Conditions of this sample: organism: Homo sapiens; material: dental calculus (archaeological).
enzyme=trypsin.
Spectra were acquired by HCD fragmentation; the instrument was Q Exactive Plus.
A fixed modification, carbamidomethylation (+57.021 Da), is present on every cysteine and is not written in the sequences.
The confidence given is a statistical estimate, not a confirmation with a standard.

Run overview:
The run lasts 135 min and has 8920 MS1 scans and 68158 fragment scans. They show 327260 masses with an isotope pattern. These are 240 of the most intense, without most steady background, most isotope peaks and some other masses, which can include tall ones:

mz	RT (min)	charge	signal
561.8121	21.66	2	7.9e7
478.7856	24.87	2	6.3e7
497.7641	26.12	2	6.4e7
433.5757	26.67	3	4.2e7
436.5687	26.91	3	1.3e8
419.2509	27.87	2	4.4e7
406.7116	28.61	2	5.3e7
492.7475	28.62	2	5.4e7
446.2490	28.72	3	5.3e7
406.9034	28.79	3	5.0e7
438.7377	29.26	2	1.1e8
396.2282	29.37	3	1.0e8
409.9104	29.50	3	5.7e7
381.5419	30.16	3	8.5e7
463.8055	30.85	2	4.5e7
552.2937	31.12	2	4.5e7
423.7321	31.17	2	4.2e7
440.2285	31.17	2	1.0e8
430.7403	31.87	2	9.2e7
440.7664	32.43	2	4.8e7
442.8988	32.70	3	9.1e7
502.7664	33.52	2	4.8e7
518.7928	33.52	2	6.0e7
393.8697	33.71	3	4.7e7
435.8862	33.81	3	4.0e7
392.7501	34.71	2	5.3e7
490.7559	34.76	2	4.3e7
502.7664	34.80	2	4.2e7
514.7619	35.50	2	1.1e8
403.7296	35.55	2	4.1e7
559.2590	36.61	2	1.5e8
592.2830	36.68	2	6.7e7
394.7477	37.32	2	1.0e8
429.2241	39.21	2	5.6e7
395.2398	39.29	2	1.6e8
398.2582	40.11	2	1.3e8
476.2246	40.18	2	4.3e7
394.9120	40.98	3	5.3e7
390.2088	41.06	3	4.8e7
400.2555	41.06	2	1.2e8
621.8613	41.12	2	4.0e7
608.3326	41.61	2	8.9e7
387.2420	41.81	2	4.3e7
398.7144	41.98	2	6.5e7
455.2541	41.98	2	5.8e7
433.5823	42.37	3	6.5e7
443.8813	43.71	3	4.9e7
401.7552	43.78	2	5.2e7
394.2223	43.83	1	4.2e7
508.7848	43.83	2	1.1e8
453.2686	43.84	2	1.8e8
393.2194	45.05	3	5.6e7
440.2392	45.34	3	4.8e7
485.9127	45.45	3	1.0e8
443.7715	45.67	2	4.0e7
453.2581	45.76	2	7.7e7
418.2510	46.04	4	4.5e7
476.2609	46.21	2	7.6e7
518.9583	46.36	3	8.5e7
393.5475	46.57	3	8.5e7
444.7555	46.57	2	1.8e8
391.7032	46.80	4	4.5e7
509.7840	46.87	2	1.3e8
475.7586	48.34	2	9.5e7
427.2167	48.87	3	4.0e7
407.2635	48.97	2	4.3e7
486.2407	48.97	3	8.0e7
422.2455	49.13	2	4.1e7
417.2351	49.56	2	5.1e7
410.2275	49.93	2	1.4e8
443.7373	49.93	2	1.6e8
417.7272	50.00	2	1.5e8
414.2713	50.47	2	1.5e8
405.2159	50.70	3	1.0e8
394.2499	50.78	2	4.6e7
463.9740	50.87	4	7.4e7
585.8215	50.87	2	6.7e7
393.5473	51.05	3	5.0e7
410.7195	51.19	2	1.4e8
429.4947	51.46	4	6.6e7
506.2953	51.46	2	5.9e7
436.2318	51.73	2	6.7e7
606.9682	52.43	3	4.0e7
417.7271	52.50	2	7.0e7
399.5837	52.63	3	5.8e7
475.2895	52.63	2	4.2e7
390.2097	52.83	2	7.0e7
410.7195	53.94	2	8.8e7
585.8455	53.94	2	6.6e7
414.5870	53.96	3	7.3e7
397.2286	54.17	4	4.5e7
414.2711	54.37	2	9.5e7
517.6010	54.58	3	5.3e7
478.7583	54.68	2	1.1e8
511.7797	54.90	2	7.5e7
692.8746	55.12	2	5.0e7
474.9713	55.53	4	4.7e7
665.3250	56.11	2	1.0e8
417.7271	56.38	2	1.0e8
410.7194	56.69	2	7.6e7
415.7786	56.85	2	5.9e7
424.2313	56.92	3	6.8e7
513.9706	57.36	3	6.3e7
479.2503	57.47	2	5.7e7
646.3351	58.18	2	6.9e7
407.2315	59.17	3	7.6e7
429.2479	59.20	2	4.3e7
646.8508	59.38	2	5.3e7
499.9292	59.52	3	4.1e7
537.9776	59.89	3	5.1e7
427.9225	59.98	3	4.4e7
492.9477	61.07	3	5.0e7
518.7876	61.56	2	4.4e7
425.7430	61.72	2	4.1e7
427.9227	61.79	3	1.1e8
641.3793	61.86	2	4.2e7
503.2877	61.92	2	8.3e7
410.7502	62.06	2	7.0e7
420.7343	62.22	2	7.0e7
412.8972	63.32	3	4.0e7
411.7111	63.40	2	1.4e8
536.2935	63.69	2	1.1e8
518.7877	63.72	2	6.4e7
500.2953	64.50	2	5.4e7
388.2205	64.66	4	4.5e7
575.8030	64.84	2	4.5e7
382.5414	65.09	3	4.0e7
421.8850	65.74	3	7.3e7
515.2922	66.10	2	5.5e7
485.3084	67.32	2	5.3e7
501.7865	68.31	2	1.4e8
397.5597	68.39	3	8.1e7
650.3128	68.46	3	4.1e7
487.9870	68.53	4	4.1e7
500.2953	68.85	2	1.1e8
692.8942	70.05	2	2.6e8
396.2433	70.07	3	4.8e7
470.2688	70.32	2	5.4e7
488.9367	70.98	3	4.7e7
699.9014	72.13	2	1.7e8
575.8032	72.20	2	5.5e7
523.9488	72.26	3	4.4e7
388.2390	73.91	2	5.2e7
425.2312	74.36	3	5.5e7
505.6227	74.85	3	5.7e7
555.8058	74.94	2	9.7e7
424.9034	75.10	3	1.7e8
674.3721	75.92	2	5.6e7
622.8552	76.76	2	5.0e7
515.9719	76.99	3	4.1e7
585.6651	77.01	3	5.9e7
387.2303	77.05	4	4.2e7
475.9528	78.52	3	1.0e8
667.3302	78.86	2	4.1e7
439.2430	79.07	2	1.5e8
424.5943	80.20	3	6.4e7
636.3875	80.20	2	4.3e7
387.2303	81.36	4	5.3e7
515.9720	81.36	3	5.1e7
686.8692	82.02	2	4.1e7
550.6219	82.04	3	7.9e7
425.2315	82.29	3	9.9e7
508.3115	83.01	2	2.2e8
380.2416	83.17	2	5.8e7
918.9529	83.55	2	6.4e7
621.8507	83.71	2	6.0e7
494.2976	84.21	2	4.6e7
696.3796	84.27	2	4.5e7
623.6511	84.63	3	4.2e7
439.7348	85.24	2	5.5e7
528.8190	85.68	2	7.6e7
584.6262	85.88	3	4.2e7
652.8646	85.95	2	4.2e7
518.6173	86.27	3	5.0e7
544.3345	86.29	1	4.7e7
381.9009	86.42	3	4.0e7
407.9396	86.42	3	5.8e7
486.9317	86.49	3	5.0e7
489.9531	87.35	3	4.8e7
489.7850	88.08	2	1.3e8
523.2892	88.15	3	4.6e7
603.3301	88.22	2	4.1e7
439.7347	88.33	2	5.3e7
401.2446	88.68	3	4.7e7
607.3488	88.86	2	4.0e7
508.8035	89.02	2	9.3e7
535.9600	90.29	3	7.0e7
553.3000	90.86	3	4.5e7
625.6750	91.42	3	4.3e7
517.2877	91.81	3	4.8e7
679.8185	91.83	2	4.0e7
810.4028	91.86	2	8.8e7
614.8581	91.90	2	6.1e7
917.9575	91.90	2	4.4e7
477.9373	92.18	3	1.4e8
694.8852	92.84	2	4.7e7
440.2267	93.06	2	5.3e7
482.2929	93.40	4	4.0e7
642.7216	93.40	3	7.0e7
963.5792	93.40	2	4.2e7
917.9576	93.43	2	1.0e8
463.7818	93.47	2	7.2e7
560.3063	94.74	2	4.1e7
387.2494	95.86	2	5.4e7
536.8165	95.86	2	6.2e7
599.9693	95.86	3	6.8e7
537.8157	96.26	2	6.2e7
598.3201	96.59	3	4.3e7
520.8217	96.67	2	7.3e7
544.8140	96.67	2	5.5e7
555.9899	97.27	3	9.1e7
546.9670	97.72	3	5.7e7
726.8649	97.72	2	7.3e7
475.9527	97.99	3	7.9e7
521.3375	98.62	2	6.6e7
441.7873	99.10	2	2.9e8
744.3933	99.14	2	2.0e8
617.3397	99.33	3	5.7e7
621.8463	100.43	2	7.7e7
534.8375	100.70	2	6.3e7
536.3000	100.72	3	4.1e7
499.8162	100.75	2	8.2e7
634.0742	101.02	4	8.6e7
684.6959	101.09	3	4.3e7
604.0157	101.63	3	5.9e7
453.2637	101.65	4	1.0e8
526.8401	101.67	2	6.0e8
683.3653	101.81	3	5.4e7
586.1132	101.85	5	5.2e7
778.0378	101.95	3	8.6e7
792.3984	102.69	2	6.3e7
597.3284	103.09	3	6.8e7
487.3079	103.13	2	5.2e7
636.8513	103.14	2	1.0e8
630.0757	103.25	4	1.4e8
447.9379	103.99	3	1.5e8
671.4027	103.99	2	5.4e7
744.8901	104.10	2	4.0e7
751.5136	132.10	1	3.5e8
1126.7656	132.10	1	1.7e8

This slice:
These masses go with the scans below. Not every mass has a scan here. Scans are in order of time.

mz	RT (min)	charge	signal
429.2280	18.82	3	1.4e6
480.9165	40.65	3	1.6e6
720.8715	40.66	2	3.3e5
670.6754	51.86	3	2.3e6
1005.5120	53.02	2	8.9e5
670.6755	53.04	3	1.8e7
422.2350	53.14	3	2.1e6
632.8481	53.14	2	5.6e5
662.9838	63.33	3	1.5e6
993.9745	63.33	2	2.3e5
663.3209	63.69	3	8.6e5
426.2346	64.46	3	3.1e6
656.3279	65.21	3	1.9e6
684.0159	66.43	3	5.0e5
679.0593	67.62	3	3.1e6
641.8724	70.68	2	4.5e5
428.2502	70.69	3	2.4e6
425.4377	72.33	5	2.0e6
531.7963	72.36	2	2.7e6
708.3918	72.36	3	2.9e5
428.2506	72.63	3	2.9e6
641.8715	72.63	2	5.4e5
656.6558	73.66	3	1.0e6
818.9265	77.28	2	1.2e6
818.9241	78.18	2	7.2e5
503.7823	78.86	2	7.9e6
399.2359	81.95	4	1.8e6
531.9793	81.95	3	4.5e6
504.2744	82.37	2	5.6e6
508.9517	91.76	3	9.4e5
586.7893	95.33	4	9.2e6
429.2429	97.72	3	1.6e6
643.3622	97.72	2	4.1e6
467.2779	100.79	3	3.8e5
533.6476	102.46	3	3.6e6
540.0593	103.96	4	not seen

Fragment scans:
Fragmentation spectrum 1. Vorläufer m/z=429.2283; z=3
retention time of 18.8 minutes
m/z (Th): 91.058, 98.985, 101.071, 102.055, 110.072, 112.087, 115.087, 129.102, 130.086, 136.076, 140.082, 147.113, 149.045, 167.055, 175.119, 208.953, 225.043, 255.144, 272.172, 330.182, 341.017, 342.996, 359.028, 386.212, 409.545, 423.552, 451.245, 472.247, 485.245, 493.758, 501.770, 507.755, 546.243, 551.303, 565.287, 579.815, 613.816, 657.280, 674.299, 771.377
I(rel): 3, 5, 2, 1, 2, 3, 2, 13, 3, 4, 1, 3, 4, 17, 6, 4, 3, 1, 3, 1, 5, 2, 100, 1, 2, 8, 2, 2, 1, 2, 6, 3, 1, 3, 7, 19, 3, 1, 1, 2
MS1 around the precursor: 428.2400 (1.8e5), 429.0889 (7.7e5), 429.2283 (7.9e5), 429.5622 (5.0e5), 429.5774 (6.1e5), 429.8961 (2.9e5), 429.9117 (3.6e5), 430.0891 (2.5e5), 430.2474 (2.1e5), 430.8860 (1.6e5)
What each peak is: 175.119 (y1 +R), 272.172 (y2 +P), 386.212 (y3 +N), 546.243 (y4 +C), 674.299 (y5 +Q), 472.247 (y7²⁺ +LR), 565.287 (y8²⁺ +W), 507.755 (b7²⁺), 255.144 (y2-NH3), 657.280 (y5-NH3), 423.552 (prec-NH3³⁺), 101.071 (immonium Q), 112.087 (immonium R-NH3)
Peptide call: RWLRQCNPR (prob. 90%)

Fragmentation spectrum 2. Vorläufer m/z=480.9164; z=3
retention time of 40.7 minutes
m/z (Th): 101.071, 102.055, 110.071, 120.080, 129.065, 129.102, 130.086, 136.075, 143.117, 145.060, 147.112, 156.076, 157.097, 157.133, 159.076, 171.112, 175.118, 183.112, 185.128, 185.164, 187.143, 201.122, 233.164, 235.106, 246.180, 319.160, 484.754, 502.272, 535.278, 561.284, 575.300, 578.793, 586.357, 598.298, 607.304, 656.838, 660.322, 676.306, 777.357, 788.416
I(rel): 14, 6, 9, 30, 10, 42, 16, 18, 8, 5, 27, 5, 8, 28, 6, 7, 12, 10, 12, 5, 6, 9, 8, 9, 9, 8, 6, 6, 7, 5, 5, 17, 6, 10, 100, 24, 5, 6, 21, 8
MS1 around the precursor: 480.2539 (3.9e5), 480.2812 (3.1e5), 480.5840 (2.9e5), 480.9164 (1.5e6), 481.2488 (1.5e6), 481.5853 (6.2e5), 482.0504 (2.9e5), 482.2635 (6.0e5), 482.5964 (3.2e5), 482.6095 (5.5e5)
What each peak is: 175.118 (y1 +R), 502.272 (y5), 484.754 (y8²⁺ +YFR), 535.278 (y9²⁺ +T), 578.793 (y10²⁺ +S), 607.304 (y11²⁺ +G), 656.838 (y12²⁺ +V), 129.065 (b2 +GA), 598.298 (b12²⁺), 788.416 (y7-NH3), 101.071 (a2), 129.102 (VG-CO internal), 143.117 (AV-CO internal), 145.060 (GS internal), 157.097 (VG internal), 171.112 (AV internal), 120.080 (immonium F), 136.075 (immonium Y)
Peptide call: GAVGSTYFRAGQAR (prob. 99%)

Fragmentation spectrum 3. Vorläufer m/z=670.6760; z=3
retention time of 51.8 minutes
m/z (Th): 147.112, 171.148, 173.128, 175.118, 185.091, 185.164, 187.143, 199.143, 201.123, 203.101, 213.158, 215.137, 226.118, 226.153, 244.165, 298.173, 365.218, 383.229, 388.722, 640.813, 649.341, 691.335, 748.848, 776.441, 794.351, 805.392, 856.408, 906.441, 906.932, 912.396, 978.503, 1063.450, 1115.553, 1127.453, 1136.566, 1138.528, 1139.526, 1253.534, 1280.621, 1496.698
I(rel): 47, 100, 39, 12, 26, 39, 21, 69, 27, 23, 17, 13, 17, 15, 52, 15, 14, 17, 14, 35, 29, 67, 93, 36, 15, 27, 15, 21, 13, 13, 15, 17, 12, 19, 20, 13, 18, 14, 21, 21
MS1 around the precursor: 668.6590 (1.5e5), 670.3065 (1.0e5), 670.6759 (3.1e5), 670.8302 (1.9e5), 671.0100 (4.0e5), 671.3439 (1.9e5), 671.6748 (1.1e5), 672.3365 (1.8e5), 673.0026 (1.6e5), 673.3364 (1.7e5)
What each peak is: 147.112 (y1 +K), 244.165 (y2 +P), 776.441 (y6), 388.722 (y6²⁺), 978.503 (y8 +SD), 1136.566 (y10 +GT), 1280.621 (y12 +GS), 640.813 (y12²⁺), 691.335 (y13²⁺ +T), 1496.698 (y14 +D), 748.848 (y14²⁺), 805.392 (y15²⁺ +I), 906.441 (y17²⁺ +TT), 199.143 (b2 +VV), 226.153 (y2-H2O), 383.229 (b4-H2O), 171.148 (a2), 173.128 (VT-CO internal), 185.091 (TT-H2O internal), 187.143 (TI-CO internal), 201.123 (VT internal), 203.101 (TT internal), 215.137 (TI internal)
Peptide call: VVTTIDTGSGTSDVRYNPK (prob. 99%)

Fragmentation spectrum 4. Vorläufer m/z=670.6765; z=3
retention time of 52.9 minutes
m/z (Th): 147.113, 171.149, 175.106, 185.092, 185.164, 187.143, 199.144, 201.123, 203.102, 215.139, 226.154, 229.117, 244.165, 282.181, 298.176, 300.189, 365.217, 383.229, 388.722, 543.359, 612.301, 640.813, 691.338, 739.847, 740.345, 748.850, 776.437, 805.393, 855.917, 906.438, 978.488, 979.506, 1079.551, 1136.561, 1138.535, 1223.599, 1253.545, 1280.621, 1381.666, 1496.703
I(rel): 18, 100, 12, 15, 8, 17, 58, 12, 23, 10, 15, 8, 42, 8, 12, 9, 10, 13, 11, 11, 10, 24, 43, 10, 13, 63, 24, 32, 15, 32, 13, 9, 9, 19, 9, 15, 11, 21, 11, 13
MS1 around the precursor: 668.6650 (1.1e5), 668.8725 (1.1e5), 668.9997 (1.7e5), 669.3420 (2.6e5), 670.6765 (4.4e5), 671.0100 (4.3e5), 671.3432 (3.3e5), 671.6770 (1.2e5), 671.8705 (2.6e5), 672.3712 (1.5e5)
Same precursor as scan 3. Recurring here: that scan's y10, y12, y12²⁺, y13²⁺, y14, y14²⁺, y15²⁺ and y17²⁺.
What each peak is: 147.113 (y1 +K), 244.165 (y2 +P), 776.437 (y6), 388.722 (y6²⁺), 978.488 (y8 +SD), 1079.551 (y9 +T), 1136.561 (y10 +G), 1223.599 (y11 +S), 612.301 (y11²⁺), 1280.621 (y12 +G), 640.813 (y12²⁺), 1381.666 (y13 +T), 691.338 (y13²⁺), 1496.703 (y14 +D), 748.850 (y14²⁺), 805.393 (y15²⁺ +I), 855.917 (y16²⁺ +T), 906.438 (y17²⁺ +T), 199.144 (b2 +VV), 300.189 (b3 +T), 226.154 (y2-H2O), 739.847 (y14-H2O²⁺), 740.345 (y14-NH3²⁺), 282.181 (b3-H2O), 383.229 (b4-H2O), 171.149 (a2), 175.106 (TT-CO internal), 185.092 (TT-H2O internal), 187.143 (TI-CO internal), 201.123 (VT internal), 203.102 (TT internal), 215.139 (TI internal), 229.117 (ID internal)
Peptide call: VVTTIDTGSGTSDVRYNPK (prob. 99%)

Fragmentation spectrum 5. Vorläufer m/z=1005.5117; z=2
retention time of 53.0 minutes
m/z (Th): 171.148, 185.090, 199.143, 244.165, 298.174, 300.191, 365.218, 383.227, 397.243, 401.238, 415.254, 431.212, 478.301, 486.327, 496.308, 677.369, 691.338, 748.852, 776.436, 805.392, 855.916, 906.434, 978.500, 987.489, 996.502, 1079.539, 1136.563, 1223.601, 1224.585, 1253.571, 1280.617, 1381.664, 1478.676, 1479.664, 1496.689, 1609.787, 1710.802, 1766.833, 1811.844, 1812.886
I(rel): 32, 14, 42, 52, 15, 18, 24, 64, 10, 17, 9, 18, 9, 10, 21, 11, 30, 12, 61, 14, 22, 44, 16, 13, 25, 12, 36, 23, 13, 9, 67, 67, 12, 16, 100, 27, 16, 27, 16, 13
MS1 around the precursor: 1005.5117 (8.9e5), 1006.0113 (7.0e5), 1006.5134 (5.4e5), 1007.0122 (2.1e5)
The same neutral mass as scan 4, in a different charge state and at about the same time. Shared peaks include that scan's y12, y13, y13²⁺, y14, y14²⁺, y15²⁺, y16²⁺ and y17²⁺.
What each peak is: 244.165 (y2 +PK), 677.369 (y5 +RYN), 776.436 (y6 +V), 978.500 (y8 +SD), 1079.539 (y9 +T), 1136.563 (y10 +G), 1223.601 (y11 +S), 1280.617 (y12 +G), 1381.664 (y13 +T), 691.338 (y13²⁺), 1496.689 (y14 +D), 748.852 (y14²⁺), 1609.787 (y15 +I), 805.392 (y15²⁺), 1710.802 (y16 +T), 855.916 (y16²⁺), 1811.844 (y17 +T), 906.434 (y17²⁺), 199.143 (b2 +VV), 300.191 (b3 +T), 401.238 (b4 +T), 1766.833 (b17), 1478.676 (y14-H2O), 1479.664 (y14-NH3), 383.227 (b4-H2O), 496.308 (b5-H2O), 171.148 (a2), 996.502 (prec-H2O²⁺), 415.254 (VTTI internal), 431.212 (TTID internal)
Peptide call: VVTTIDTGSGTSDVRYNPK (prob. 99%)

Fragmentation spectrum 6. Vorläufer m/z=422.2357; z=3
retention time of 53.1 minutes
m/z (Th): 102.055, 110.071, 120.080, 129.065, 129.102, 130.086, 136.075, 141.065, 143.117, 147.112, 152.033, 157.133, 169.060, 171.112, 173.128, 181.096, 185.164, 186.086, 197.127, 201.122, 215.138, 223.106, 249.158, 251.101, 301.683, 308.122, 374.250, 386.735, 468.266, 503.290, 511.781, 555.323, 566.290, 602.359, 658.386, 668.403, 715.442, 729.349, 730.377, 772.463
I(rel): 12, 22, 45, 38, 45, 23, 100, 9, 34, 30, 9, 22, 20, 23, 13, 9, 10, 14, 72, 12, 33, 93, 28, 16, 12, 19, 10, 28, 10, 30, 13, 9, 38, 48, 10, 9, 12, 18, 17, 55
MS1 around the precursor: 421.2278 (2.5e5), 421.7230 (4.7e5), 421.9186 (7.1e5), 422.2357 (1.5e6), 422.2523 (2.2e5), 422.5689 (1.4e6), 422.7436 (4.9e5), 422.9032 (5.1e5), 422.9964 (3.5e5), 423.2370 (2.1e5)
What each peak is: 147.112 (y1 +K), 374.250 (y3 +RA), 503.290 (y4 +E), 602.359 (y5 +V), 301.683 (y5²⁺), 715.442 (y6 +L), 772.463 (y7 +G), 386.735 (y7²⁺), 468.266 (y8²⁺ +Y), 511.781 (y9²⁺ +S), 129.102 (y1-H2O), 130.086 (y1-NH3), 201.122 (y2-NH3), 102.055 (a1), 215.138 (a2), 308.122 (SYG internal), 136.075 (immonium Y)
Peptide call: EISYGLVERAK (prob. 99%)

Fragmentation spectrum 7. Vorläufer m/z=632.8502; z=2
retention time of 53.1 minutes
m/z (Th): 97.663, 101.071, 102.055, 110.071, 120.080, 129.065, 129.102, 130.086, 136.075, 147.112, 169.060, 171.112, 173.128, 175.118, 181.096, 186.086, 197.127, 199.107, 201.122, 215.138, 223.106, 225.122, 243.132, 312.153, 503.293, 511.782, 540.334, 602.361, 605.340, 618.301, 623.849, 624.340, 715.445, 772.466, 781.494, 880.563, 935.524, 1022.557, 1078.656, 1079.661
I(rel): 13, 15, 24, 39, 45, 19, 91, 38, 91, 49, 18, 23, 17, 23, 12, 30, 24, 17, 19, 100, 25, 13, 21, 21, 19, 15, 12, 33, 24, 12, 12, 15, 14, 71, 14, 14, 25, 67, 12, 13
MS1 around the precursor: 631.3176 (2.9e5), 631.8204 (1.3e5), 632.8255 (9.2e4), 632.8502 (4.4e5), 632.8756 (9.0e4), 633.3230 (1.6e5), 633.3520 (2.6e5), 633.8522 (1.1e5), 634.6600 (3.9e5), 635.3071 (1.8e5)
Same neutral mass as scan 6, at another charge and at about the same time. Shared peaks include scan 6's y1, y4, y5, y6, y7 and y9²⁺.
What each peak is: 147.112 (y1 +K), 503.293 (y4 +ERA), 602.361 (y5 +V), 715.445 (y6 +L), 772.466 (y7 +G), 935.524 (y8 +Y), 1022.557 (y9 +S), 511.782 (y9²⁺), 243.132 (b2 +EI), 129.102 (y1-H2O), 130.086 (y1-NH3), 201.122 (y2-NH3), 225.122 (b2-H2O), 312.153 (b3-H2O), 102.055 (a1), 215.138 (a2), 623.849 (prec-H2O²⁺), 624.340 (prec-NH3²⁺), 171.112 (GL internal), 136.075 (immonium Y)
Peptide call: EISYGLVERAK (prob. 99%)

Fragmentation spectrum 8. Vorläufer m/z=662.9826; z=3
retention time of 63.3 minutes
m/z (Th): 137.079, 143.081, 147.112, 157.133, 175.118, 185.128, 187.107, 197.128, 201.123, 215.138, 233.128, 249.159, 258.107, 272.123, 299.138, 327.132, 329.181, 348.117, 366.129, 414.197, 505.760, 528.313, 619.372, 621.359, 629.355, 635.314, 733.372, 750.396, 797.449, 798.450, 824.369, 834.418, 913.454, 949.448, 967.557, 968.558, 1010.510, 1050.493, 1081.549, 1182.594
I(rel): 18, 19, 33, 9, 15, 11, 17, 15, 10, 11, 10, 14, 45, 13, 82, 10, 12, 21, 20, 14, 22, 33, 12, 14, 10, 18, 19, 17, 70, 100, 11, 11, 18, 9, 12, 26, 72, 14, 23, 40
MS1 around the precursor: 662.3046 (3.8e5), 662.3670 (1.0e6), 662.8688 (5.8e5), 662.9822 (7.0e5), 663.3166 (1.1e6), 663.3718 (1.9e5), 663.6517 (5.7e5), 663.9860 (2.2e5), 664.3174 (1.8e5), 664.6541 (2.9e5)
What each peak is: 147.112 (y1 +K), 621.359 (y6), 750.396 (y7 +E), 913.454 (y8 +Y), 1010.510 (y9 +P), 505.760 (y9²⁺), 1081.549 (y10 +A), 1182.594 (y11 +T), 327.132 (b2 +YY), 733.372 (y7-NH3), 299.138 (a2), 348.117 (YN(deam)S-H2O internal), 366.129 (YN(deam)S internal)
Peptide call: YYN(deam)SYITAPYETSASKK (prob. 90%)

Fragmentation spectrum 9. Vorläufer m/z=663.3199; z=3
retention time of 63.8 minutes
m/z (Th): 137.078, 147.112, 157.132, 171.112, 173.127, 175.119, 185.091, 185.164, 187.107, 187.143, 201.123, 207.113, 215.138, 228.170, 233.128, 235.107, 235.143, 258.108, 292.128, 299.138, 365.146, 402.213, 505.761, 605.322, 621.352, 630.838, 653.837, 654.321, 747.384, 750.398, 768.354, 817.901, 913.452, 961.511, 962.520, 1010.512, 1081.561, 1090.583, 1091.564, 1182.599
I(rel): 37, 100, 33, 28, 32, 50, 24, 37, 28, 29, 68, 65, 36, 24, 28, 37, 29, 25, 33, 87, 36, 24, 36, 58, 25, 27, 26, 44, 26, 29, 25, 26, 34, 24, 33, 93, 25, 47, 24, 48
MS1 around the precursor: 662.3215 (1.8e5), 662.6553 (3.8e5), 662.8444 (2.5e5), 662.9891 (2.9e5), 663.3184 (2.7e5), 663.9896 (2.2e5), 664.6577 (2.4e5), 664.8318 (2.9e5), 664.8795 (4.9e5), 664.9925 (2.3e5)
What each peak is: 147.112 (y1 +K), 621.352 (y6), 750.398 (y7 +E), 913.452 (y8 +Y), 1010.512 (y9 +P), 505.761 (y9²⁺), 1081.561 (y10 +A), 1182.599 (y11 +T), 299.138 (a2), 365.146 (YNS internal)
Peptide call: YYNSYITAPYETSASKK picked at isotope +2 (prob. 55%) / YYN(deam)SYITAPYETSASKK picked at isotope +1 (prob. 35%)
Either deamidation, or the instrument picked a heavier isotope.

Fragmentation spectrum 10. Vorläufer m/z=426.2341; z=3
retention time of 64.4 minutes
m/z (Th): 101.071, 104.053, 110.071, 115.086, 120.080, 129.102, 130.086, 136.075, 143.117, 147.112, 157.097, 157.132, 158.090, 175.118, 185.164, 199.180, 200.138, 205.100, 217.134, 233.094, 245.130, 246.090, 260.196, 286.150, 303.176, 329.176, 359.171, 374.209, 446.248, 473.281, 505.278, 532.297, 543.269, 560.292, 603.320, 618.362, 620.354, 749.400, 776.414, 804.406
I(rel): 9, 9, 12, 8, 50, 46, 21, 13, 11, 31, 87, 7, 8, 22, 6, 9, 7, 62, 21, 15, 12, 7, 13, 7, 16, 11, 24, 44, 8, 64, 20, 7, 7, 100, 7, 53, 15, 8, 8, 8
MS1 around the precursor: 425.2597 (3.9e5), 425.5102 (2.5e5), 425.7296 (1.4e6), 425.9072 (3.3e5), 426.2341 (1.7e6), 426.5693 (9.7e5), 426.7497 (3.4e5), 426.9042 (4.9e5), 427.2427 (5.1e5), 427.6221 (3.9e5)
What each peak is: 175.118 (y1 +R), 303.176 (y3 +GA), 374.209 (y4 +A), 473.281 (y5 +V), 620.354 (y6 +F), 603.320 (y11²⁺), 446.248 (b4), 560.292 (b5 +N), 329.176 (b6²⁺ +P), 804.406 (b7 +F), 158.090 (y1-NH3), 286.150 (y3-NH3), 543.269 (b5-NH3), 532.297 (a5), 776.414 (a7), 217.134 (PF-CO internal), 245.130 (PF internal), 359.171 (NPF internal), 120.080 (immonium F)
Peptide call: ARFANPFVAGAR (prob. 99%)

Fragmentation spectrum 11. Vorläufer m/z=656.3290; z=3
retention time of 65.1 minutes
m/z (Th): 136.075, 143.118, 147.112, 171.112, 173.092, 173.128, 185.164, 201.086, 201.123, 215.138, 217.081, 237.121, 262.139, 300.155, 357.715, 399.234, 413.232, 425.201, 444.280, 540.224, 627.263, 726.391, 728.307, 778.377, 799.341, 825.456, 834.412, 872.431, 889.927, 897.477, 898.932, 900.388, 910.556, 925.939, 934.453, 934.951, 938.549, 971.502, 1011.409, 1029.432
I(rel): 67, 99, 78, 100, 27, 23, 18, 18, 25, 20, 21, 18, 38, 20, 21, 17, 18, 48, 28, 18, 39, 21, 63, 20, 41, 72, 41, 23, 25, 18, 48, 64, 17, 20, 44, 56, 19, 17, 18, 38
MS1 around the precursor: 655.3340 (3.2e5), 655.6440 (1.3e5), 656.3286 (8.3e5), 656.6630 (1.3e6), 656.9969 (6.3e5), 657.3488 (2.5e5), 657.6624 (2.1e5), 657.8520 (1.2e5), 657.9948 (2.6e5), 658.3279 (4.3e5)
What each peak is: 147.112 (y1 +K), 262.139 (y2 +D), 425.201 (y3 +Y), 540.224 (y4 +D), 627.263 (y5 +S), 728.307 (y6 +T), 799.341 (y7 +A), 900.388 (y8 +T), 1029.432 (y9 +E), 834.412 (y14²⁺), 898.932 (y15²⁺ +E), 934.453 (y16²⁺ +A), 171.112 (b2 +VA), 300.155 (b3 +E), 413.232 (b4 +I), 825.456 (b7 +RQQ), 938.549 (b8 +I), 889.927 (y15-H2O²⁺), 925.939 (y16-NH3²⁺), 143.118 (a2), 173.092 (TA internal), 201.086 (AE internal), 399.234 (EIR internal), 136.075 (immonium Y), 934.951 (y16²⁺ 13C)
Peptide call: VAEIRQQIETATSDYDK (prob. 99%)

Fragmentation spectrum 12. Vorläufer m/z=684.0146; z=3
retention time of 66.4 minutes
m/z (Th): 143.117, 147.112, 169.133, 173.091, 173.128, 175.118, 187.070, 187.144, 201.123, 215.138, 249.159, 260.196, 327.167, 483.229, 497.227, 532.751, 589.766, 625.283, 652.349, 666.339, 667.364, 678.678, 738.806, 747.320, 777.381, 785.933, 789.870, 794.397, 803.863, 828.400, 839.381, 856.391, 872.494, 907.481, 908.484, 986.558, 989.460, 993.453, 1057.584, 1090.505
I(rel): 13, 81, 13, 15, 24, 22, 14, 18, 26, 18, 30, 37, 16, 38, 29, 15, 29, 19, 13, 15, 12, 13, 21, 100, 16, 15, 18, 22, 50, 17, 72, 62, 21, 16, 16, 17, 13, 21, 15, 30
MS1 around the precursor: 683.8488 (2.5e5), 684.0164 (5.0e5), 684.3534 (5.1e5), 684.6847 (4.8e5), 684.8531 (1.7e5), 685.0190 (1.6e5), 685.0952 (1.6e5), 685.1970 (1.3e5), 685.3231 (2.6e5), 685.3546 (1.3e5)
What each peak is: 147.112 (y1 +K), 260.196 (y2 +I), 187.144 (y3²⁺ +L), 986.558 (y9), 1057.584 (y10 +A), 856.391 (b8), 993.453 (b9 +H), 497.227 (b9²⁺), 532.751 (b10²⁺ +A), 589.766 (b11²⁺ +N), 625.283 (b12²⁺ +A), 747.320 (b14²⁺ +ED), 803.863 (b15²⁺ +L), 839.381 (b16²⁺ +A), 738.806 (b14-NH3²⁺), 828.400 (a8)
Peptide call: SGYYSRAAHANAEDLALIK (prob. 99%)

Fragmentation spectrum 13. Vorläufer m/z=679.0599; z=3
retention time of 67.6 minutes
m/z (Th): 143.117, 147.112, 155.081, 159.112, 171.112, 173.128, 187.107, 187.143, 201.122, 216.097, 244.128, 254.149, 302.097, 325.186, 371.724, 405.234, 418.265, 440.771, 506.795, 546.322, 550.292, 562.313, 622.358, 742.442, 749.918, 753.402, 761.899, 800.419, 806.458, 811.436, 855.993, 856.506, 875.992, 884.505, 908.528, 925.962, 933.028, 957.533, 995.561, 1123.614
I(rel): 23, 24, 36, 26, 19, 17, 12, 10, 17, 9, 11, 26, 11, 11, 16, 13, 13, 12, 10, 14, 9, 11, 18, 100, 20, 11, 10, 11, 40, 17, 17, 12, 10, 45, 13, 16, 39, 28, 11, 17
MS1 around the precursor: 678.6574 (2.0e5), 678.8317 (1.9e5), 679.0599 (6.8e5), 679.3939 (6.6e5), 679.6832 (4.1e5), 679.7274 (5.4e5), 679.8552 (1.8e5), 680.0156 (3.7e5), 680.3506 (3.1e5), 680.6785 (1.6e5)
What each peak is: 147.112 (y1 +K), 159.112 (y3²⁺ +GL), 418.265 (y4 +T), 546.322 (y5 +Q), 742.442 (y7 +PV), 371.724 (y7²⁺), 957.533 (y9 +SQ), 749.918 (y14²⁺), 806.458 (y15²⁺ +I), 855.993 (y16²⁺ +V), 884.505 (y17²⁺ +G), 933.028 (y18²⁺ +P), 622.358 (y18³⁺), 171.112 (b2 +VA), 325.186 (b4 +PG), 201.122 (y4-NH3²⁺), 875.992 (y17-NH3²⁺), 143.117 (a2), 155.081 (PG internal), 187.107 (SV internal), 216.097 (QS internal), 254.149 (PGV internal)
Peptide call: VAPGVIARQSVSQPVQTGLK (prob. 99%)

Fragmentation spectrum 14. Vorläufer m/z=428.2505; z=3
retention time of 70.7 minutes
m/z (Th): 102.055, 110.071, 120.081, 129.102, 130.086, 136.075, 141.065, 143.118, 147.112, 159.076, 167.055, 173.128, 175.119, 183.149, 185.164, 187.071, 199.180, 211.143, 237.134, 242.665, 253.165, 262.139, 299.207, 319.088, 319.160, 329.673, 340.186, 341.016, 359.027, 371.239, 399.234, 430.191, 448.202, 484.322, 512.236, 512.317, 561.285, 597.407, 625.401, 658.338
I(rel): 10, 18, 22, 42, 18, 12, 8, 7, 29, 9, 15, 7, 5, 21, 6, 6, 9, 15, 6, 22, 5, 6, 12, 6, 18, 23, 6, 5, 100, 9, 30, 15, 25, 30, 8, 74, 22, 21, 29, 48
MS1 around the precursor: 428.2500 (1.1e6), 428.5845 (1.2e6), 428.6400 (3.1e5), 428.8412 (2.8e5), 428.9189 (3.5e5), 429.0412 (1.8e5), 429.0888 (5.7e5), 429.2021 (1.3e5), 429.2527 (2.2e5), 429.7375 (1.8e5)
What each peak is: 147.112 (y1 +K), 262.139 (y2 +N(deam)), 319.160 (y3 +G), 448.202 (y4 +E), 561.285 (y5 +L), 658.338 (y6 +P), 329.673 (y6²⁺), 399.234 (b3 +LRE), 512.317 (b4 +I), 625.401 (b5 +I), 129.102 (y1-H2O), 130.086 (y1-NH3), 430.191 (y4-H2O), 253.165 (b2-NH3), 371.239 (a3), 484.322 (a4), 597.407 (a5), 159.076 (EG-CO internal), 183.149 (IP-CO internal), 187.071 (EG internal), 211.143 (IP internal), 340.186 (PLE internal), 512.236 (PLEGN(deam) internal), 102.055 (immonium E)
Peptide call: LREIIPLEGN(deam)K (prob. 99%)

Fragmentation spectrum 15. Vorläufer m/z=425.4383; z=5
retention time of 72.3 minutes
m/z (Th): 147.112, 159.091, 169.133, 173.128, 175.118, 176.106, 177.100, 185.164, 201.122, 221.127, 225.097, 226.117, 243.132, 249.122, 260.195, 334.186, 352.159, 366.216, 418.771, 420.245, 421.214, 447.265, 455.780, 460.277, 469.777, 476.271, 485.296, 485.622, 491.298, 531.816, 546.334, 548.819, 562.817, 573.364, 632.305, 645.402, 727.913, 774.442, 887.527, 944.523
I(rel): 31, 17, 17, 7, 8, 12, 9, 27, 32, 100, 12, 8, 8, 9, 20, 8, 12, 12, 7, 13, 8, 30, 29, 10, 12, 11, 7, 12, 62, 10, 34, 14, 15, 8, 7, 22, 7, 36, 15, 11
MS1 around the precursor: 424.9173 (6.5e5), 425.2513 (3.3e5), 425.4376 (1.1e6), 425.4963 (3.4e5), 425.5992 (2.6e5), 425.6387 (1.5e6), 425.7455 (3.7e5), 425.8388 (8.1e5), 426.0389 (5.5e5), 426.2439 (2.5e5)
What each peak is: 147.112 (y1 +K), 447.265 (y4 +SRG), 546.334 (y5 +V), 645.402 (y6 +V), 774.442 (y7 +E), 887.527 (y8 +I), 727.913 (y13²⁺), 249.122 (b2 +TF), 221.127 (a2), 225.097 (HS internal), 243.132 (IE internal), 334.186 (PVH internal)
Peptide call: TFPVHSPNIDKIEVVSRGK (prob. 90%)

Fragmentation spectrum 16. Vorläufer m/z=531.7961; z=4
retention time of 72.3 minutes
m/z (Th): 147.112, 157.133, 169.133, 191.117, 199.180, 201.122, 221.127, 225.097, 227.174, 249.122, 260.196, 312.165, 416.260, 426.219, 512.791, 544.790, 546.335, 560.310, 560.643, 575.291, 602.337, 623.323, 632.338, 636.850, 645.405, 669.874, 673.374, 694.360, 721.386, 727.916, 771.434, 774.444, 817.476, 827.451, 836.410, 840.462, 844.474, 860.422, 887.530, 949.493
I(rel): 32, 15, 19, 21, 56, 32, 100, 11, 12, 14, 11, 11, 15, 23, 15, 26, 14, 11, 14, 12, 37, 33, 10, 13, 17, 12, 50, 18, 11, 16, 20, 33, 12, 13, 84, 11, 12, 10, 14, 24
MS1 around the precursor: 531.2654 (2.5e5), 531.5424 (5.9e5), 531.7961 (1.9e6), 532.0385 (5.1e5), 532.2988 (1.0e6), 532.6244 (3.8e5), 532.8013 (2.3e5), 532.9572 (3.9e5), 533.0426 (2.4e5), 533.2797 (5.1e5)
What each peak is: 147.112 (y1 +K), 546.335 (y5), 645.405 (y6 +V), 774.444 (y7 +E), 887.530 (y8 +I), 727.916 (y13²⁺), 771.434 (y14²⁺ +S), 560.310 (y15³⁺ +H), 249.122 (b2 +TF), 221.127 (a2), 560.643 (y15³⁺ 13C)
Peptide call: TFPVHSPNIDKIEVVSRGK picked at isotope +1 (prob. 99%)

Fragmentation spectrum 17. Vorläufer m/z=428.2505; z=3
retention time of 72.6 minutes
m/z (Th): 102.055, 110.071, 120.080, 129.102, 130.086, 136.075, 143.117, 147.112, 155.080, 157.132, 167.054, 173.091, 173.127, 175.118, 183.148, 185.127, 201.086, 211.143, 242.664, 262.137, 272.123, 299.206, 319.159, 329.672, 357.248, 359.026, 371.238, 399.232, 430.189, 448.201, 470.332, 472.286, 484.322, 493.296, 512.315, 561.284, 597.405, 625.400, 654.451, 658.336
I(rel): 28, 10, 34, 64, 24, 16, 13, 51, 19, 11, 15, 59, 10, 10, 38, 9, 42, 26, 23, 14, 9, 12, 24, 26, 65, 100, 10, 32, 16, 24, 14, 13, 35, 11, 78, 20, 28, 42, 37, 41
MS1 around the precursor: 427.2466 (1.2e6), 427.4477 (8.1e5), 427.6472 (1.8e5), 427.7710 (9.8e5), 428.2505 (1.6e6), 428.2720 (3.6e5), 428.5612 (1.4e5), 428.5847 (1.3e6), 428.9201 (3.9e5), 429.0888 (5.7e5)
The same precursor as scan 14, but 2 min later. The peaks in common include that scan's b5, y1, y2, y3, y4, y5, y6 and y6²⁺.
What each peak is: 147.112 (y1 +K), 262.137 (y2 +N(deam)), 319.159 (y3 +G), 448.201 (y4 +E), 561.284 (y5 +L), 658.336 (y6 +P), 329.672 (y6²⁺), 399.232 (b3 +LRE), 512.315 (b4 +I), 625.400 (b5 +I), 129.102 (y1-H2O), 130.086 (y1-NH3), 430.189 (y4-H2O), 371.238 (a3), 484.322 (a4), 597.405 (a5), 102.055 (immonium E)
Peptide call: LREIIPLEGN(deam)K (prob. 99%)

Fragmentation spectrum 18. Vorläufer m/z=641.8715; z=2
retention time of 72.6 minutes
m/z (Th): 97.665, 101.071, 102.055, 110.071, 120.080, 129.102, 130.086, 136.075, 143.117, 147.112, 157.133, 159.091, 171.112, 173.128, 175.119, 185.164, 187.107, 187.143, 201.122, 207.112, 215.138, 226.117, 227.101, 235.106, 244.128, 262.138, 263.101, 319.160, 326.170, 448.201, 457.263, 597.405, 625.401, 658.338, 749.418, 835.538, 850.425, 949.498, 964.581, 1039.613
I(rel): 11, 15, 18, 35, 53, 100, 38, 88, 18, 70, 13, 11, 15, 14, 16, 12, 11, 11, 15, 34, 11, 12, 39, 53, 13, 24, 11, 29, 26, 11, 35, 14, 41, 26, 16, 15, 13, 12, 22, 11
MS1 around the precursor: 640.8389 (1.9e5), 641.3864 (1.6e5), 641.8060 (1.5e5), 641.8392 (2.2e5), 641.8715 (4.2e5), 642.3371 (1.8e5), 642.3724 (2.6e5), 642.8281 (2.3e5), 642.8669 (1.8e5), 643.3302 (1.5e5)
Same neutral mass as scan 14, in a different charge state, but 2 min later. The peaks in common include that scan's b5, y1, y2, y3, y4 and y6.
What each peak is: 147.112 (y1 +K), 262.138 (y2 +N(deam)), 319.160 (y3 +G), 448.201 (y4 +E), 658.338 (y6 +PL), 625.401 (b5), 835.538 (b7 +PL), 964.581 (b8 +E), 129.102 (y1-H2O), 130.086 (y1-NH3), 244.128 (y2-H2O), 597.405 (a5), 102.055 (immonium E)
Peptide call: LREIIPLEGN(deam)K (prob. 98%)

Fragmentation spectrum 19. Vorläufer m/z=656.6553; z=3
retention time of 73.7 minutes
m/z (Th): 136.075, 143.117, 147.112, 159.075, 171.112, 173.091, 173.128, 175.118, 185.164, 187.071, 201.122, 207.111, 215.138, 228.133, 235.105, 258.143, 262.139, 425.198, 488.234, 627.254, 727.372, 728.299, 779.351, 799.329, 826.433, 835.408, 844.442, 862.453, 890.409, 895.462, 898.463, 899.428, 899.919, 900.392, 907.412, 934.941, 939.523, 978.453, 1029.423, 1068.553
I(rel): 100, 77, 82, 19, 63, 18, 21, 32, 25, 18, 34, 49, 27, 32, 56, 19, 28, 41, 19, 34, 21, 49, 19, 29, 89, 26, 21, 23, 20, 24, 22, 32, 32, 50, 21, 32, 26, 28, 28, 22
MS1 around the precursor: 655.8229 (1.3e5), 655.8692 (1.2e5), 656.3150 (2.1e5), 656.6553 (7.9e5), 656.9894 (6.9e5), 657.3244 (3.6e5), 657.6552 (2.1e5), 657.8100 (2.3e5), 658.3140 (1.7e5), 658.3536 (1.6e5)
Relative to scan 11, the neutral mass is about 0.98 Da heavier. Shared peaks include scan 11's y1, y2, y3, y5, y6, y7, y8 and y9. Moved by the same mass, divided by the ion's charge: scan 11's b7 to 826.433, b8 to 939.523, y15²⁺ to 899.428, y16²⁺ to 934.941.
What each peak is: 147.112 (y1 +K), 262.139 (y2 +D), 425.198 (y3 +Y), 627.254 (y5 +SD), 728.299 (y6 +T), 799.329 (y7 +A), 900.392 (y8 +T), 1029.423 (y9 +E), 899.428 (y15²⁺), 934.941 (y16²⁺ +A), 171.112 (b2 +VA), 826.433 (b7), 939.523 (b8 +I), 1068.553 (b9 +E), 890.409 (y15-H2O²⁺), 143.117 (a2), 173.091 (TA internal), 136.075 (immonium Y)
Peptide call: VAEIRQQ(deam)IETATSDYDK (prob. 50%) / VAEIRQ(deam)QIETATSDYDK (prob. 45%)
The fragments leave the site open.

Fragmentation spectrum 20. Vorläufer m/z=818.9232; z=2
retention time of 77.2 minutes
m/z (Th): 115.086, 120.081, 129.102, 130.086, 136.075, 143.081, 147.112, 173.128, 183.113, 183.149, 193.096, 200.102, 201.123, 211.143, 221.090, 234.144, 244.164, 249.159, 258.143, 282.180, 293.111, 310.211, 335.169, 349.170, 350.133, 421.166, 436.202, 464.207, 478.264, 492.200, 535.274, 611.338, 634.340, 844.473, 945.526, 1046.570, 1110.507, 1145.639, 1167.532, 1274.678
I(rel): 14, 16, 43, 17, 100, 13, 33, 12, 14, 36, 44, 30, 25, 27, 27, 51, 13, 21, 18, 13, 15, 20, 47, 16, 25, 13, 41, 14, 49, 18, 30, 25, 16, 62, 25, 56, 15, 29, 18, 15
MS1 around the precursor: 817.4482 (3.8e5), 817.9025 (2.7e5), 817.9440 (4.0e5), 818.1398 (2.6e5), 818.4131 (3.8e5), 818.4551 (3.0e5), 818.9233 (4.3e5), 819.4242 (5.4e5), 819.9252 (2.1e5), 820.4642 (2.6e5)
What each peak is: 147.112 (y1 +K), 234.144 (y2 +S), 349.170 (y3 +N(deam)), 436.202 (y4 +S), 535.274 (y5 +V), 634.340 (y6 +V), 844.473 (y8 +PI), 945.526 (y9 +T), 1046.570 (y10 +T), 1145.639 (y11 +V), 1274.678 (y12 +E), 143.081 (b2 +AA), 200.102 (b3 +G), 129.102 (y1-H2O), 130.086 (y1-NH3), 115.086 (a2), 173.128 (VT-CO internal), 183.113 (VT-H2O internal), 183.149 (PI-CO internal), 193.096 (GY-CO internal), 201.123 (VT internal), 211.143 (PI internal), 221.090 (GY internal), 293.111 (YE internal), 310.211 (PIV internal), 350.133 (GYE internal), 611.338 (PIVVSN(deam) internal), 136.075 (immonium Y)
Peptide call: AAGYEVTTPIVVSN(deam)SK (prob. 99%)

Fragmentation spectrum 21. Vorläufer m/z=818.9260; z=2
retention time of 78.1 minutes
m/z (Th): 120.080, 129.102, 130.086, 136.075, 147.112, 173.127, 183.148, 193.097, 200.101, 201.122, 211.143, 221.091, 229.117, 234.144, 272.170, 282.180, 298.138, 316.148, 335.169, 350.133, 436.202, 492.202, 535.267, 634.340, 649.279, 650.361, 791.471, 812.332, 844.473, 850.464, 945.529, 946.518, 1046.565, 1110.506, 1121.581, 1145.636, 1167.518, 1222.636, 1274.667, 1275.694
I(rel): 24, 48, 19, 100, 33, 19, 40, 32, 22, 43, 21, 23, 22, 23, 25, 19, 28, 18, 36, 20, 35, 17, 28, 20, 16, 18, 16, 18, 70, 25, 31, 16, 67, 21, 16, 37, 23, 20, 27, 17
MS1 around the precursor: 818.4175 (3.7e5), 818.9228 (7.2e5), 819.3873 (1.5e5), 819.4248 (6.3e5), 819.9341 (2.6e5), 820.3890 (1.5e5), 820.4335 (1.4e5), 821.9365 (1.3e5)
Same precursor as scan 20. Recurring here: that scan's y4, y5, y6, y8, y9, y10, y11 and y12.
What each peak is: 147.112 (y1 +K), 234.144 (y2 +S), 436.202 (y4 +SN(deam)), 535.267 (y5 +V), 634.340 (y6 +V), 844.473 (y8 +PI), 945.529 (y9 +T), 1046.565 (y10 +T), 1145.636 (y11 +V), 1274.667 (y12 +E), 200.101 (b3 +AAG), 492.202 (b5 +YE), 129.102 (y1-H2O), 130.086 (y1-NH3), 173.127 (VT-CO internal), 183.148 (PI-CO internal), 193.097 (GY-CO internal), 201.122 (VT internal), 211.143 (PI internal), 221.091 (GY internal), 229.117 (EV internal), 350.133 (GYE internal), 136.075 (immonium Y)
Peptide call: AAGYEVTTPIVVSN(deam)SK (prob. 98%)

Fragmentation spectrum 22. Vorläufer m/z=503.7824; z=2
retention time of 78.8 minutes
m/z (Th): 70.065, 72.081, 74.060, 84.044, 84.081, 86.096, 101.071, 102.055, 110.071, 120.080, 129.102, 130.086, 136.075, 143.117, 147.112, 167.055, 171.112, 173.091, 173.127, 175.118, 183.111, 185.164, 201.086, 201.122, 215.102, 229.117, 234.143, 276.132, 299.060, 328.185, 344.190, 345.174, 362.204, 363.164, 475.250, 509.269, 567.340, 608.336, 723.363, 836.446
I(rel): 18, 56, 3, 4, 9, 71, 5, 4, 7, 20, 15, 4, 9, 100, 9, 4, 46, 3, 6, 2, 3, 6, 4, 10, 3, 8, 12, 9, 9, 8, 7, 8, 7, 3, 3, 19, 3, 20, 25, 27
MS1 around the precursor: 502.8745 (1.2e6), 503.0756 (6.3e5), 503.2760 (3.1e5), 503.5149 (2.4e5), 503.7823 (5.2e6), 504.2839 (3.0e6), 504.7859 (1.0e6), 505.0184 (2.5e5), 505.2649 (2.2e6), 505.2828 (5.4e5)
What each peak is: 147.112 (y1 +K), 234.143 (y2 +S), 362.204 (y3 +Q), 509.269 (y4 +F), 608.336 (y5 +V), 723.363 (y6 +D), 836.446 (y7 +L), 171.112 (b2 +AV), 129.102 (y1-H2O), 130.086 (y1-NH3), 344.190 (y3-H2O), 345.174 (y3-NH3), 143.117 (a2), 201.122 (LD-CO internal), 215.102 (DV internal), 229.117 (LD internal), 276.132 (FQ internal), 328.185 (VLD internal), 363.164 (FQS internal), 475.250 (LDVF internal), 72.081 (immonium V), 84.044 (immonium Q-NH3), 84.081 (immonium K-NH3), 86.096 (immonium L/I), 101.071 (immonium Q), 120.080 (immonium F)
Peptide call: AVLDVFQSK (prob. 99%)

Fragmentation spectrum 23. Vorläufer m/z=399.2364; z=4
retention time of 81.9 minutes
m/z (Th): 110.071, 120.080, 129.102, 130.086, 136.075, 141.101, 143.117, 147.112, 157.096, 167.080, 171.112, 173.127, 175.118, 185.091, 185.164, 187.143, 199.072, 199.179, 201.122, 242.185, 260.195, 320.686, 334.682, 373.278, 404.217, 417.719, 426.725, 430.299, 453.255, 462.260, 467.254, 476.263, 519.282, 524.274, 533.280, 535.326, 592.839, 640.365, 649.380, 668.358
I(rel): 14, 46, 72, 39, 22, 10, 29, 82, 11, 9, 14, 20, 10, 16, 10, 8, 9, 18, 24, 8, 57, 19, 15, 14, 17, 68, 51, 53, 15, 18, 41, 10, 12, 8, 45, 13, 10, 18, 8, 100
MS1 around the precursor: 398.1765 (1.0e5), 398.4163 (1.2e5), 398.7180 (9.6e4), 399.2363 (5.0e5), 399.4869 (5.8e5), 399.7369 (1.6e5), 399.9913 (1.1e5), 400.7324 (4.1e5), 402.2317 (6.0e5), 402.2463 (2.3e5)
What each peak is: 147.112 (y1 +K), 260.195 (y2 +I), 373.278 (y3 +I), 187.143 (y3²⁺), 430.299 (y4 +G), 668.358 (b6), 334.682 (b6²⁺), 426.725 (b8²⁺ +PS), 476.263 (b9²⁺ +V), 533.280 (b10²⁺ +N), 129.102 (y1-H2O), 130.086 (y1-NH3), 242.185 (y2-H2O), 417.719 (b8-H2O²⁺), 467.254 (b9-H2O²⁺), 524.274 (b10-H2O²⁺), 640.365 (a6), 143.117 (GL-CO internal), 157.096 (VG internal), 167.080 (PS-H2O internal), 171.112 (GL internal), 185.091 (PS internal), 110.071 (immonium H), 120.080 (immonium F)
Peptide call: GGLRFHPSVNVGIIK (prob. 99%)

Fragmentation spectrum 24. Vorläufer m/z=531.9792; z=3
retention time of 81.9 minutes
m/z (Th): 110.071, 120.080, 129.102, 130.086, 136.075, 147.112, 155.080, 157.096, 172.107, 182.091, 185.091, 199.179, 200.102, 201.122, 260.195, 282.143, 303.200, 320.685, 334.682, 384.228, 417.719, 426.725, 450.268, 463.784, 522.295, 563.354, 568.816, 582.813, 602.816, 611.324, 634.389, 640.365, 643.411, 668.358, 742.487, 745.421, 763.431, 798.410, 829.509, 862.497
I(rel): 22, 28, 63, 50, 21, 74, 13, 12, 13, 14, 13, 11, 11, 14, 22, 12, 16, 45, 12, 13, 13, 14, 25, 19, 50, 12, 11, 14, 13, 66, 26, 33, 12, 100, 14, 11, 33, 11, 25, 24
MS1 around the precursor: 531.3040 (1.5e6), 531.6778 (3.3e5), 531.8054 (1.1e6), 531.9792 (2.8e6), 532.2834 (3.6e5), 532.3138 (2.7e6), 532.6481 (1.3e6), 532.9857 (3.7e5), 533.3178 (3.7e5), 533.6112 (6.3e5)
The same neutral mass as scan 23, at another charge and at about the same time. Shared peaks include that scan's b6, b6²⁺, b8²⁺, y1 and y2.
What each peak is: 147.112 (y1 +K), 260.195 (y2 +I), 643.411 (y6), 829.509 (y8 +SV), 463.784 (y9²⁺ +P), 384.228 (b4), 668.358 (b6 +FH), 334.682 (b6²⁺), 426.725 (b8²⁺ +PS), 582.813 (b11²⁺ +VNV), 611.324 (b12²⁺ +G), 129.102 (y1-H2O), 130.086 (y1-NH3), 417.719 (b8-H2O²⁺), 602.816 (b12-NH3²⁺), 640.365 (a6), 157.096 (VG internal), 185.091 (PS internal), 110.071 (immonium H), 120.080 (immonium F)
Peptide call: GGLRFHPSVNVGIIK (prob. 99%)

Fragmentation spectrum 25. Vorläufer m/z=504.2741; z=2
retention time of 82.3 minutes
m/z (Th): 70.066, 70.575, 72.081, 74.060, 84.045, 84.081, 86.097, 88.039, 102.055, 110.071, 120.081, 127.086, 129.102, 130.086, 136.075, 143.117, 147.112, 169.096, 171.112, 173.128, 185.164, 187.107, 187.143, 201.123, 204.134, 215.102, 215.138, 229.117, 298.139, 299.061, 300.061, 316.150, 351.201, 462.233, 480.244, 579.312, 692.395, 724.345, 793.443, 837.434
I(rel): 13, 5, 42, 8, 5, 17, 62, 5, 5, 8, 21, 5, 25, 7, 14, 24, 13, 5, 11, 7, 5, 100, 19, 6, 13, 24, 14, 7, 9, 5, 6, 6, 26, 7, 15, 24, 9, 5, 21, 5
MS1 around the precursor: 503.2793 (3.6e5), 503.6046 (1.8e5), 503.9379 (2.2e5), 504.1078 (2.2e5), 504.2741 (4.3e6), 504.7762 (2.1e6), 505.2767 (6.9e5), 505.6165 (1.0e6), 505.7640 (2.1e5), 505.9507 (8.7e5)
Compared with scan 22, this peptide measures about 0.98 Da heavier. Recurring here: that scan's b2 and y1. Moved by the same mass: scan 22's y6 to 724.345, y7 to 837.434.
What each peak is: 147.112 (y1 +K), 724.345 (y6), 837.434 (y7 +L), 171.112 (b2 +AV), 129.102 (y1-H2O), 130.086 (y1-NH3), 143.117 (a2), 72.081 (immonium V), 84.081 (immonium K-NH3), 86.097 (immonium L/I), 88.039 (immonium D), 120.081 (immonium F)
Peptide call: AVLDVFQ(deam)SK (prob. 50%)

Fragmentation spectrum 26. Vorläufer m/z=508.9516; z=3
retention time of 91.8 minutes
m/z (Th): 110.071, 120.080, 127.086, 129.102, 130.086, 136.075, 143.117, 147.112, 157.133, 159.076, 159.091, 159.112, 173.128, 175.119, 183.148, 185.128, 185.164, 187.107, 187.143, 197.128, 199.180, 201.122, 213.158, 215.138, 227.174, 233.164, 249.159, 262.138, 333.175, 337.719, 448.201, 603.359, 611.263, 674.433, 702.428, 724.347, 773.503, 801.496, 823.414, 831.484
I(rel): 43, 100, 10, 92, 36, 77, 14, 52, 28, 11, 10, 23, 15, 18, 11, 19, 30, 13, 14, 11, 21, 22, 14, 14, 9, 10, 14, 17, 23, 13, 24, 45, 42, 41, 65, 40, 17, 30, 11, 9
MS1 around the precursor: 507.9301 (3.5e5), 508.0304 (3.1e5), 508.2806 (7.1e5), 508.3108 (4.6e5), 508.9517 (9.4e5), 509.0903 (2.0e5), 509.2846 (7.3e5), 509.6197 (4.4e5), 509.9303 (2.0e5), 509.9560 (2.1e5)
What each peak is: 147.112 (y1 +K), 262.138 (y2 +D), 333.175 (y3 +A), 448.201 (y4 +D), 611.263 (y5 +Y), 724.347 (y6 +L), 823.414 (y7 +V), 603.359 (b5), 702.428 (b6 +V), 801.496 (b7 +V), 129.102 (y1-H2O), 130.086 (y1-NH3), 127.086 (b2-NH3²⁺), 674.433 (a6), 773.503 (a7), 185.164 (VL-CO internal), 213.158 (VL internal), 136.075 (immonium Y)
Peptide call: LRYLGVVLYDADK (prob. 99%)

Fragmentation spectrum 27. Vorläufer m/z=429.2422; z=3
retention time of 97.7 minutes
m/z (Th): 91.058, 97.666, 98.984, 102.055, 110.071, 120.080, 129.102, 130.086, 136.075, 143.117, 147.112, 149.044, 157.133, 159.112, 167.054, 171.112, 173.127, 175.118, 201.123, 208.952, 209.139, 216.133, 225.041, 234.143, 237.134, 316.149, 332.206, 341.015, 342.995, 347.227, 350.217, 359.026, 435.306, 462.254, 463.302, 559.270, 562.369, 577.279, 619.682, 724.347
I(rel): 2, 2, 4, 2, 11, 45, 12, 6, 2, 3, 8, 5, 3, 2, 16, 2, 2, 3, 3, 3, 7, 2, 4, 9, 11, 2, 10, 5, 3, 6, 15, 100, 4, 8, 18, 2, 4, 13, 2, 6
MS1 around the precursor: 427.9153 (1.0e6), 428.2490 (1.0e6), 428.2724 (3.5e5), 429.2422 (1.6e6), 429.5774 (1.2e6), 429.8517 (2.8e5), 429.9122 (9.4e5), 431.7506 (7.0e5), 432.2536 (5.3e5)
What each peak is: 147.112 (y1 +K), 234.143 (y2 +S), 347.227 (y3 +L), 462.254 (y4 +D), 577.279 (y5 +D), 724.347 (y6 +F), 237.134 (b2 +HV), 350.217 (b3 +L), 463.302 (b4 +I), 562.369 (b5 +V), 129.102 (y1-H2O), 130.086 (y1-NH3), 216.133 (y2-H2O), 559.270 (y5-H2O), 332.206 (b3-H2O), 209.139 (a2), 435.306 (a4), 173.127 (LS-CO internal), 201.123 (LS internal), 316.149 (DLS internal), 110.071 (immonium H), 120.080 (immonium F)
Peptide call: HVLIVFDDLSK (prob. 99%)

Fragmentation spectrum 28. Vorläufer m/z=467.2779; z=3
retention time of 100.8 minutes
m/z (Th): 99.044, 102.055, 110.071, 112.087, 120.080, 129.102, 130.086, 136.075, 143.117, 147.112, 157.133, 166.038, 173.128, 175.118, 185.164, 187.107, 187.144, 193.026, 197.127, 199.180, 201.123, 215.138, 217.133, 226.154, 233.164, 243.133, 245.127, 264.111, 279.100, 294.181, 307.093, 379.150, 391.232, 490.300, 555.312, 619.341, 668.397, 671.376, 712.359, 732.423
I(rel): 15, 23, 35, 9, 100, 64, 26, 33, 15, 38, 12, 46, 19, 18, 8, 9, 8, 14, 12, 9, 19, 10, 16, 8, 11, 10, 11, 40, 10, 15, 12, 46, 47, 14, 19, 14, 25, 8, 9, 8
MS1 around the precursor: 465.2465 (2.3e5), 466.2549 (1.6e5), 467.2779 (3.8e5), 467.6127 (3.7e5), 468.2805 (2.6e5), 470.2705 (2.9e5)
What each peak is: 147.112 (y1 +K), 294.181 (y2 +F), 391.232 (y3 +P), 490.300 (y4 +V), 619.341 (y5 +E), 732.423 (y6 +L), 226.154 (b2 +KP), 555.312 (b5 +SIE), 668.397 (b6 +L), 129.102 (y1-H2O), 130.086 (y1-NH3), 102.055 (immonium E), 120.080 (immonium F)
Peptide call: KPSIELLEVPFK (prob. 99%)

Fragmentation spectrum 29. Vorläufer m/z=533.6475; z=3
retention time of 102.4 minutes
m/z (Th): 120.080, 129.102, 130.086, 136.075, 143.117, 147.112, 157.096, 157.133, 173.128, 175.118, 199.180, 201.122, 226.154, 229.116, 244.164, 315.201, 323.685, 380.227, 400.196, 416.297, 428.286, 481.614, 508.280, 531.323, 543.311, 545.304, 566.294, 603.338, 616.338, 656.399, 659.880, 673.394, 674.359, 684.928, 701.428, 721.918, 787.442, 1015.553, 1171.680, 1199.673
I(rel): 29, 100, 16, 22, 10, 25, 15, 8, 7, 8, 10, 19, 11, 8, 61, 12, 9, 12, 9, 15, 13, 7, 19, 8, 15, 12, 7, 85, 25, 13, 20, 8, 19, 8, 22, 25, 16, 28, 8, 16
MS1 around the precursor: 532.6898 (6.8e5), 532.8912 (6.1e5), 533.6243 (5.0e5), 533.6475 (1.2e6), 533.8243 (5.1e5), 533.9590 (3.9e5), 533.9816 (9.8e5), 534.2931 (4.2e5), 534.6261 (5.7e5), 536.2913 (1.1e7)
What each peak is: 147.112 (y1 +K), 244.164 (y2 +P), 315.201 (y3 +A), 428.286 (y4 +L), 543.311 (y5 +D), 656.399 (y6 +L), 673.394 (y12²⁺), 721.918 (y13²⁺ +P), 481.614 (y13³⁺), 157.096 (b2 +GV), 130.086 (y1-NH3), 129.102 (a2), 226.154 (a3), 201.122 (LD-CO internal), 229.116 (LD internal), 674.359 (PSRLGY internal), 136.075 (immonium Y)
Peptide call: GVPSRLGYLLDLAPK (prob. 50%) / GVPSRLGYLLDIAPK (prob. 50%)
The I/L forms fit the peaks equally well.

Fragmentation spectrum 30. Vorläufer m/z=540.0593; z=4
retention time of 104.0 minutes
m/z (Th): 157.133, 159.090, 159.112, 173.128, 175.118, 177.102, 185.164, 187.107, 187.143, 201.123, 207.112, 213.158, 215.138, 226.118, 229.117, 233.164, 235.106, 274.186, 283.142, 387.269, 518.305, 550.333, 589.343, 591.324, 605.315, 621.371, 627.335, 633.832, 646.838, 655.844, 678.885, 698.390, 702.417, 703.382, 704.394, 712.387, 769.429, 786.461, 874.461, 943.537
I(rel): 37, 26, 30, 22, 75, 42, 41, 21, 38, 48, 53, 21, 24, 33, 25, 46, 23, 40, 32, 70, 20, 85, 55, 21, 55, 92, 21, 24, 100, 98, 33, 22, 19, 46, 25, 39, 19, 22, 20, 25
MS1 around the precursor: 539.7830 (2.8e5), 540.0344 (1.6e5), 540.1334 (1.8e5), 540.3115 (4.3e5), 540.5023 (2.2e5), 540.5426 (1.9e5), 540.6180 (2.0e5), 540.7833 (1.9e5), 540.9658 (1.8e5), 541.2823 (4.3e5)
What each peak is: 175.118 (y1 +R), 274.186 (y2 +V), 387.269 (y3 +L), 550.333 (y4 +Y), 621.371 (y5 +A), 518.305 (b4), 589.343 (b5 +A), 943.537 (b9), 605.315 (b11²⁺ +HE), 655.844 (b12²⁺ +T), 712.387 (b13²⁺ +L), 646.838 (b12-H2O²⁺), 703.382 (b13-H2O²⁺), 185.164 (LV-CO internal), 187.143 (TL-CO internal), 207.112 (YA-CO internal), 213.158 (LV internal), 215.138 (TL internal), 235.106 (YA internal)
Peptide call: VRVYAPVGTHETLLAYLVR (prob. 99%)

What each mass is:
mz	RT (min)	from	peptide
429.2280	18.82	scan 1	RWLRQCNPR
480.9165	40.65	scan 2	GAVGSTYFRAGQAR
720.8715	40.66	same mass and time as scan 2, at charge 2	GAVGSTYFRAGQAR
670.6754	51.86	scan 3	VVTTIDTGSGTSDVRYNPK
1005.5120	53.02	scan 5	VVTTIDTGSGTSDVRYNPK
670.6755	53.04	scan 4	VVTTIDTGSGTSDVRYNPK
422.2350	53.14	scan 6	EISYGLVERAK
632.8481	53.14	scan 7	EISYGLVERAK
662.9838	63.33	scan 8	YYN(deam)SYITAPYETSASKK
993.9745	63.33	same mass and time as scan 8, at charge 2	YYN(deam)SYITAPYETSASKK
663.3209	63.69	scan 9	YYNSYITAPYETSASKK picked at isotope +2 (uncertain)
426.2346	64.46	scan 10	ARFANPFVAGAR
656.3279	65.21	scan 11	VAEIRQQIETATSDYDK
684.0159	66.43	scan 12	SGYYSRAAHANAEDLALIK
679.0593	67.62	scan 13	VAPGVIARQSVSQPVQTGLK
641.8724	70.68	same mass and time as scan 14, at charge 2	LREIIPLEGN(deam)K
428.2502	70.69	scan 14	LREIIPLEGN(deam)K
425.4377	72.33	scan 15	TFPVHSPNIDKIEVVSRGK
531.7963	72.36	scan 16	TFPVHSPNIDKIEVVSRGK picked at isotope +1
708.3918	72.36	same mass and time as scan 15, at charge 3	TFPVHSPNIDKIEVVSRGK
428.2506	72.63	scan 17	LREIIPLEGN(deam)K
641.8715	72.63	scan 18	LREIIPLEGN(deam)K
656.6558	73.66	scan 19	VAEIRQQ(deam)IETATSDYDK (site uncertain)
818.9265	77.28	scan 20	AAGYEVTTPIVVSN(deam)SK
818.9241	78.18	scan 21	AAGYEVTTPIVVSN(deam)SK
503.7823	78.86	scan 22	AVLDVFQSK
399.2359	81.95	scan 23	GGLRFHPSVNVGIIK
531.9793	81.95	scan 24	GGLRFHPSVNVGIIK
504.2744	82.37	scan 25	AVLDVFQ(deam)SK (uncertain)
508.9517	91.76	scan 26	LRYLGVVLYDADK
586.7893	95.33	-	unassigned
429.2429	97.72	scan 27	HVLIVFDDLSK
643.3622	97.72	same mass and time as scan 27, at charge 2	HVLIVFDDLSK
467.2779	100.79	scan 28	KPSIELLEVPFK
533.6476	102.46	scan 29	GVPSRLGYLLDLAPK (I or L uncertain)
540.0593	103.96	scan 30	VRVYAPVGTHETLLAYLVR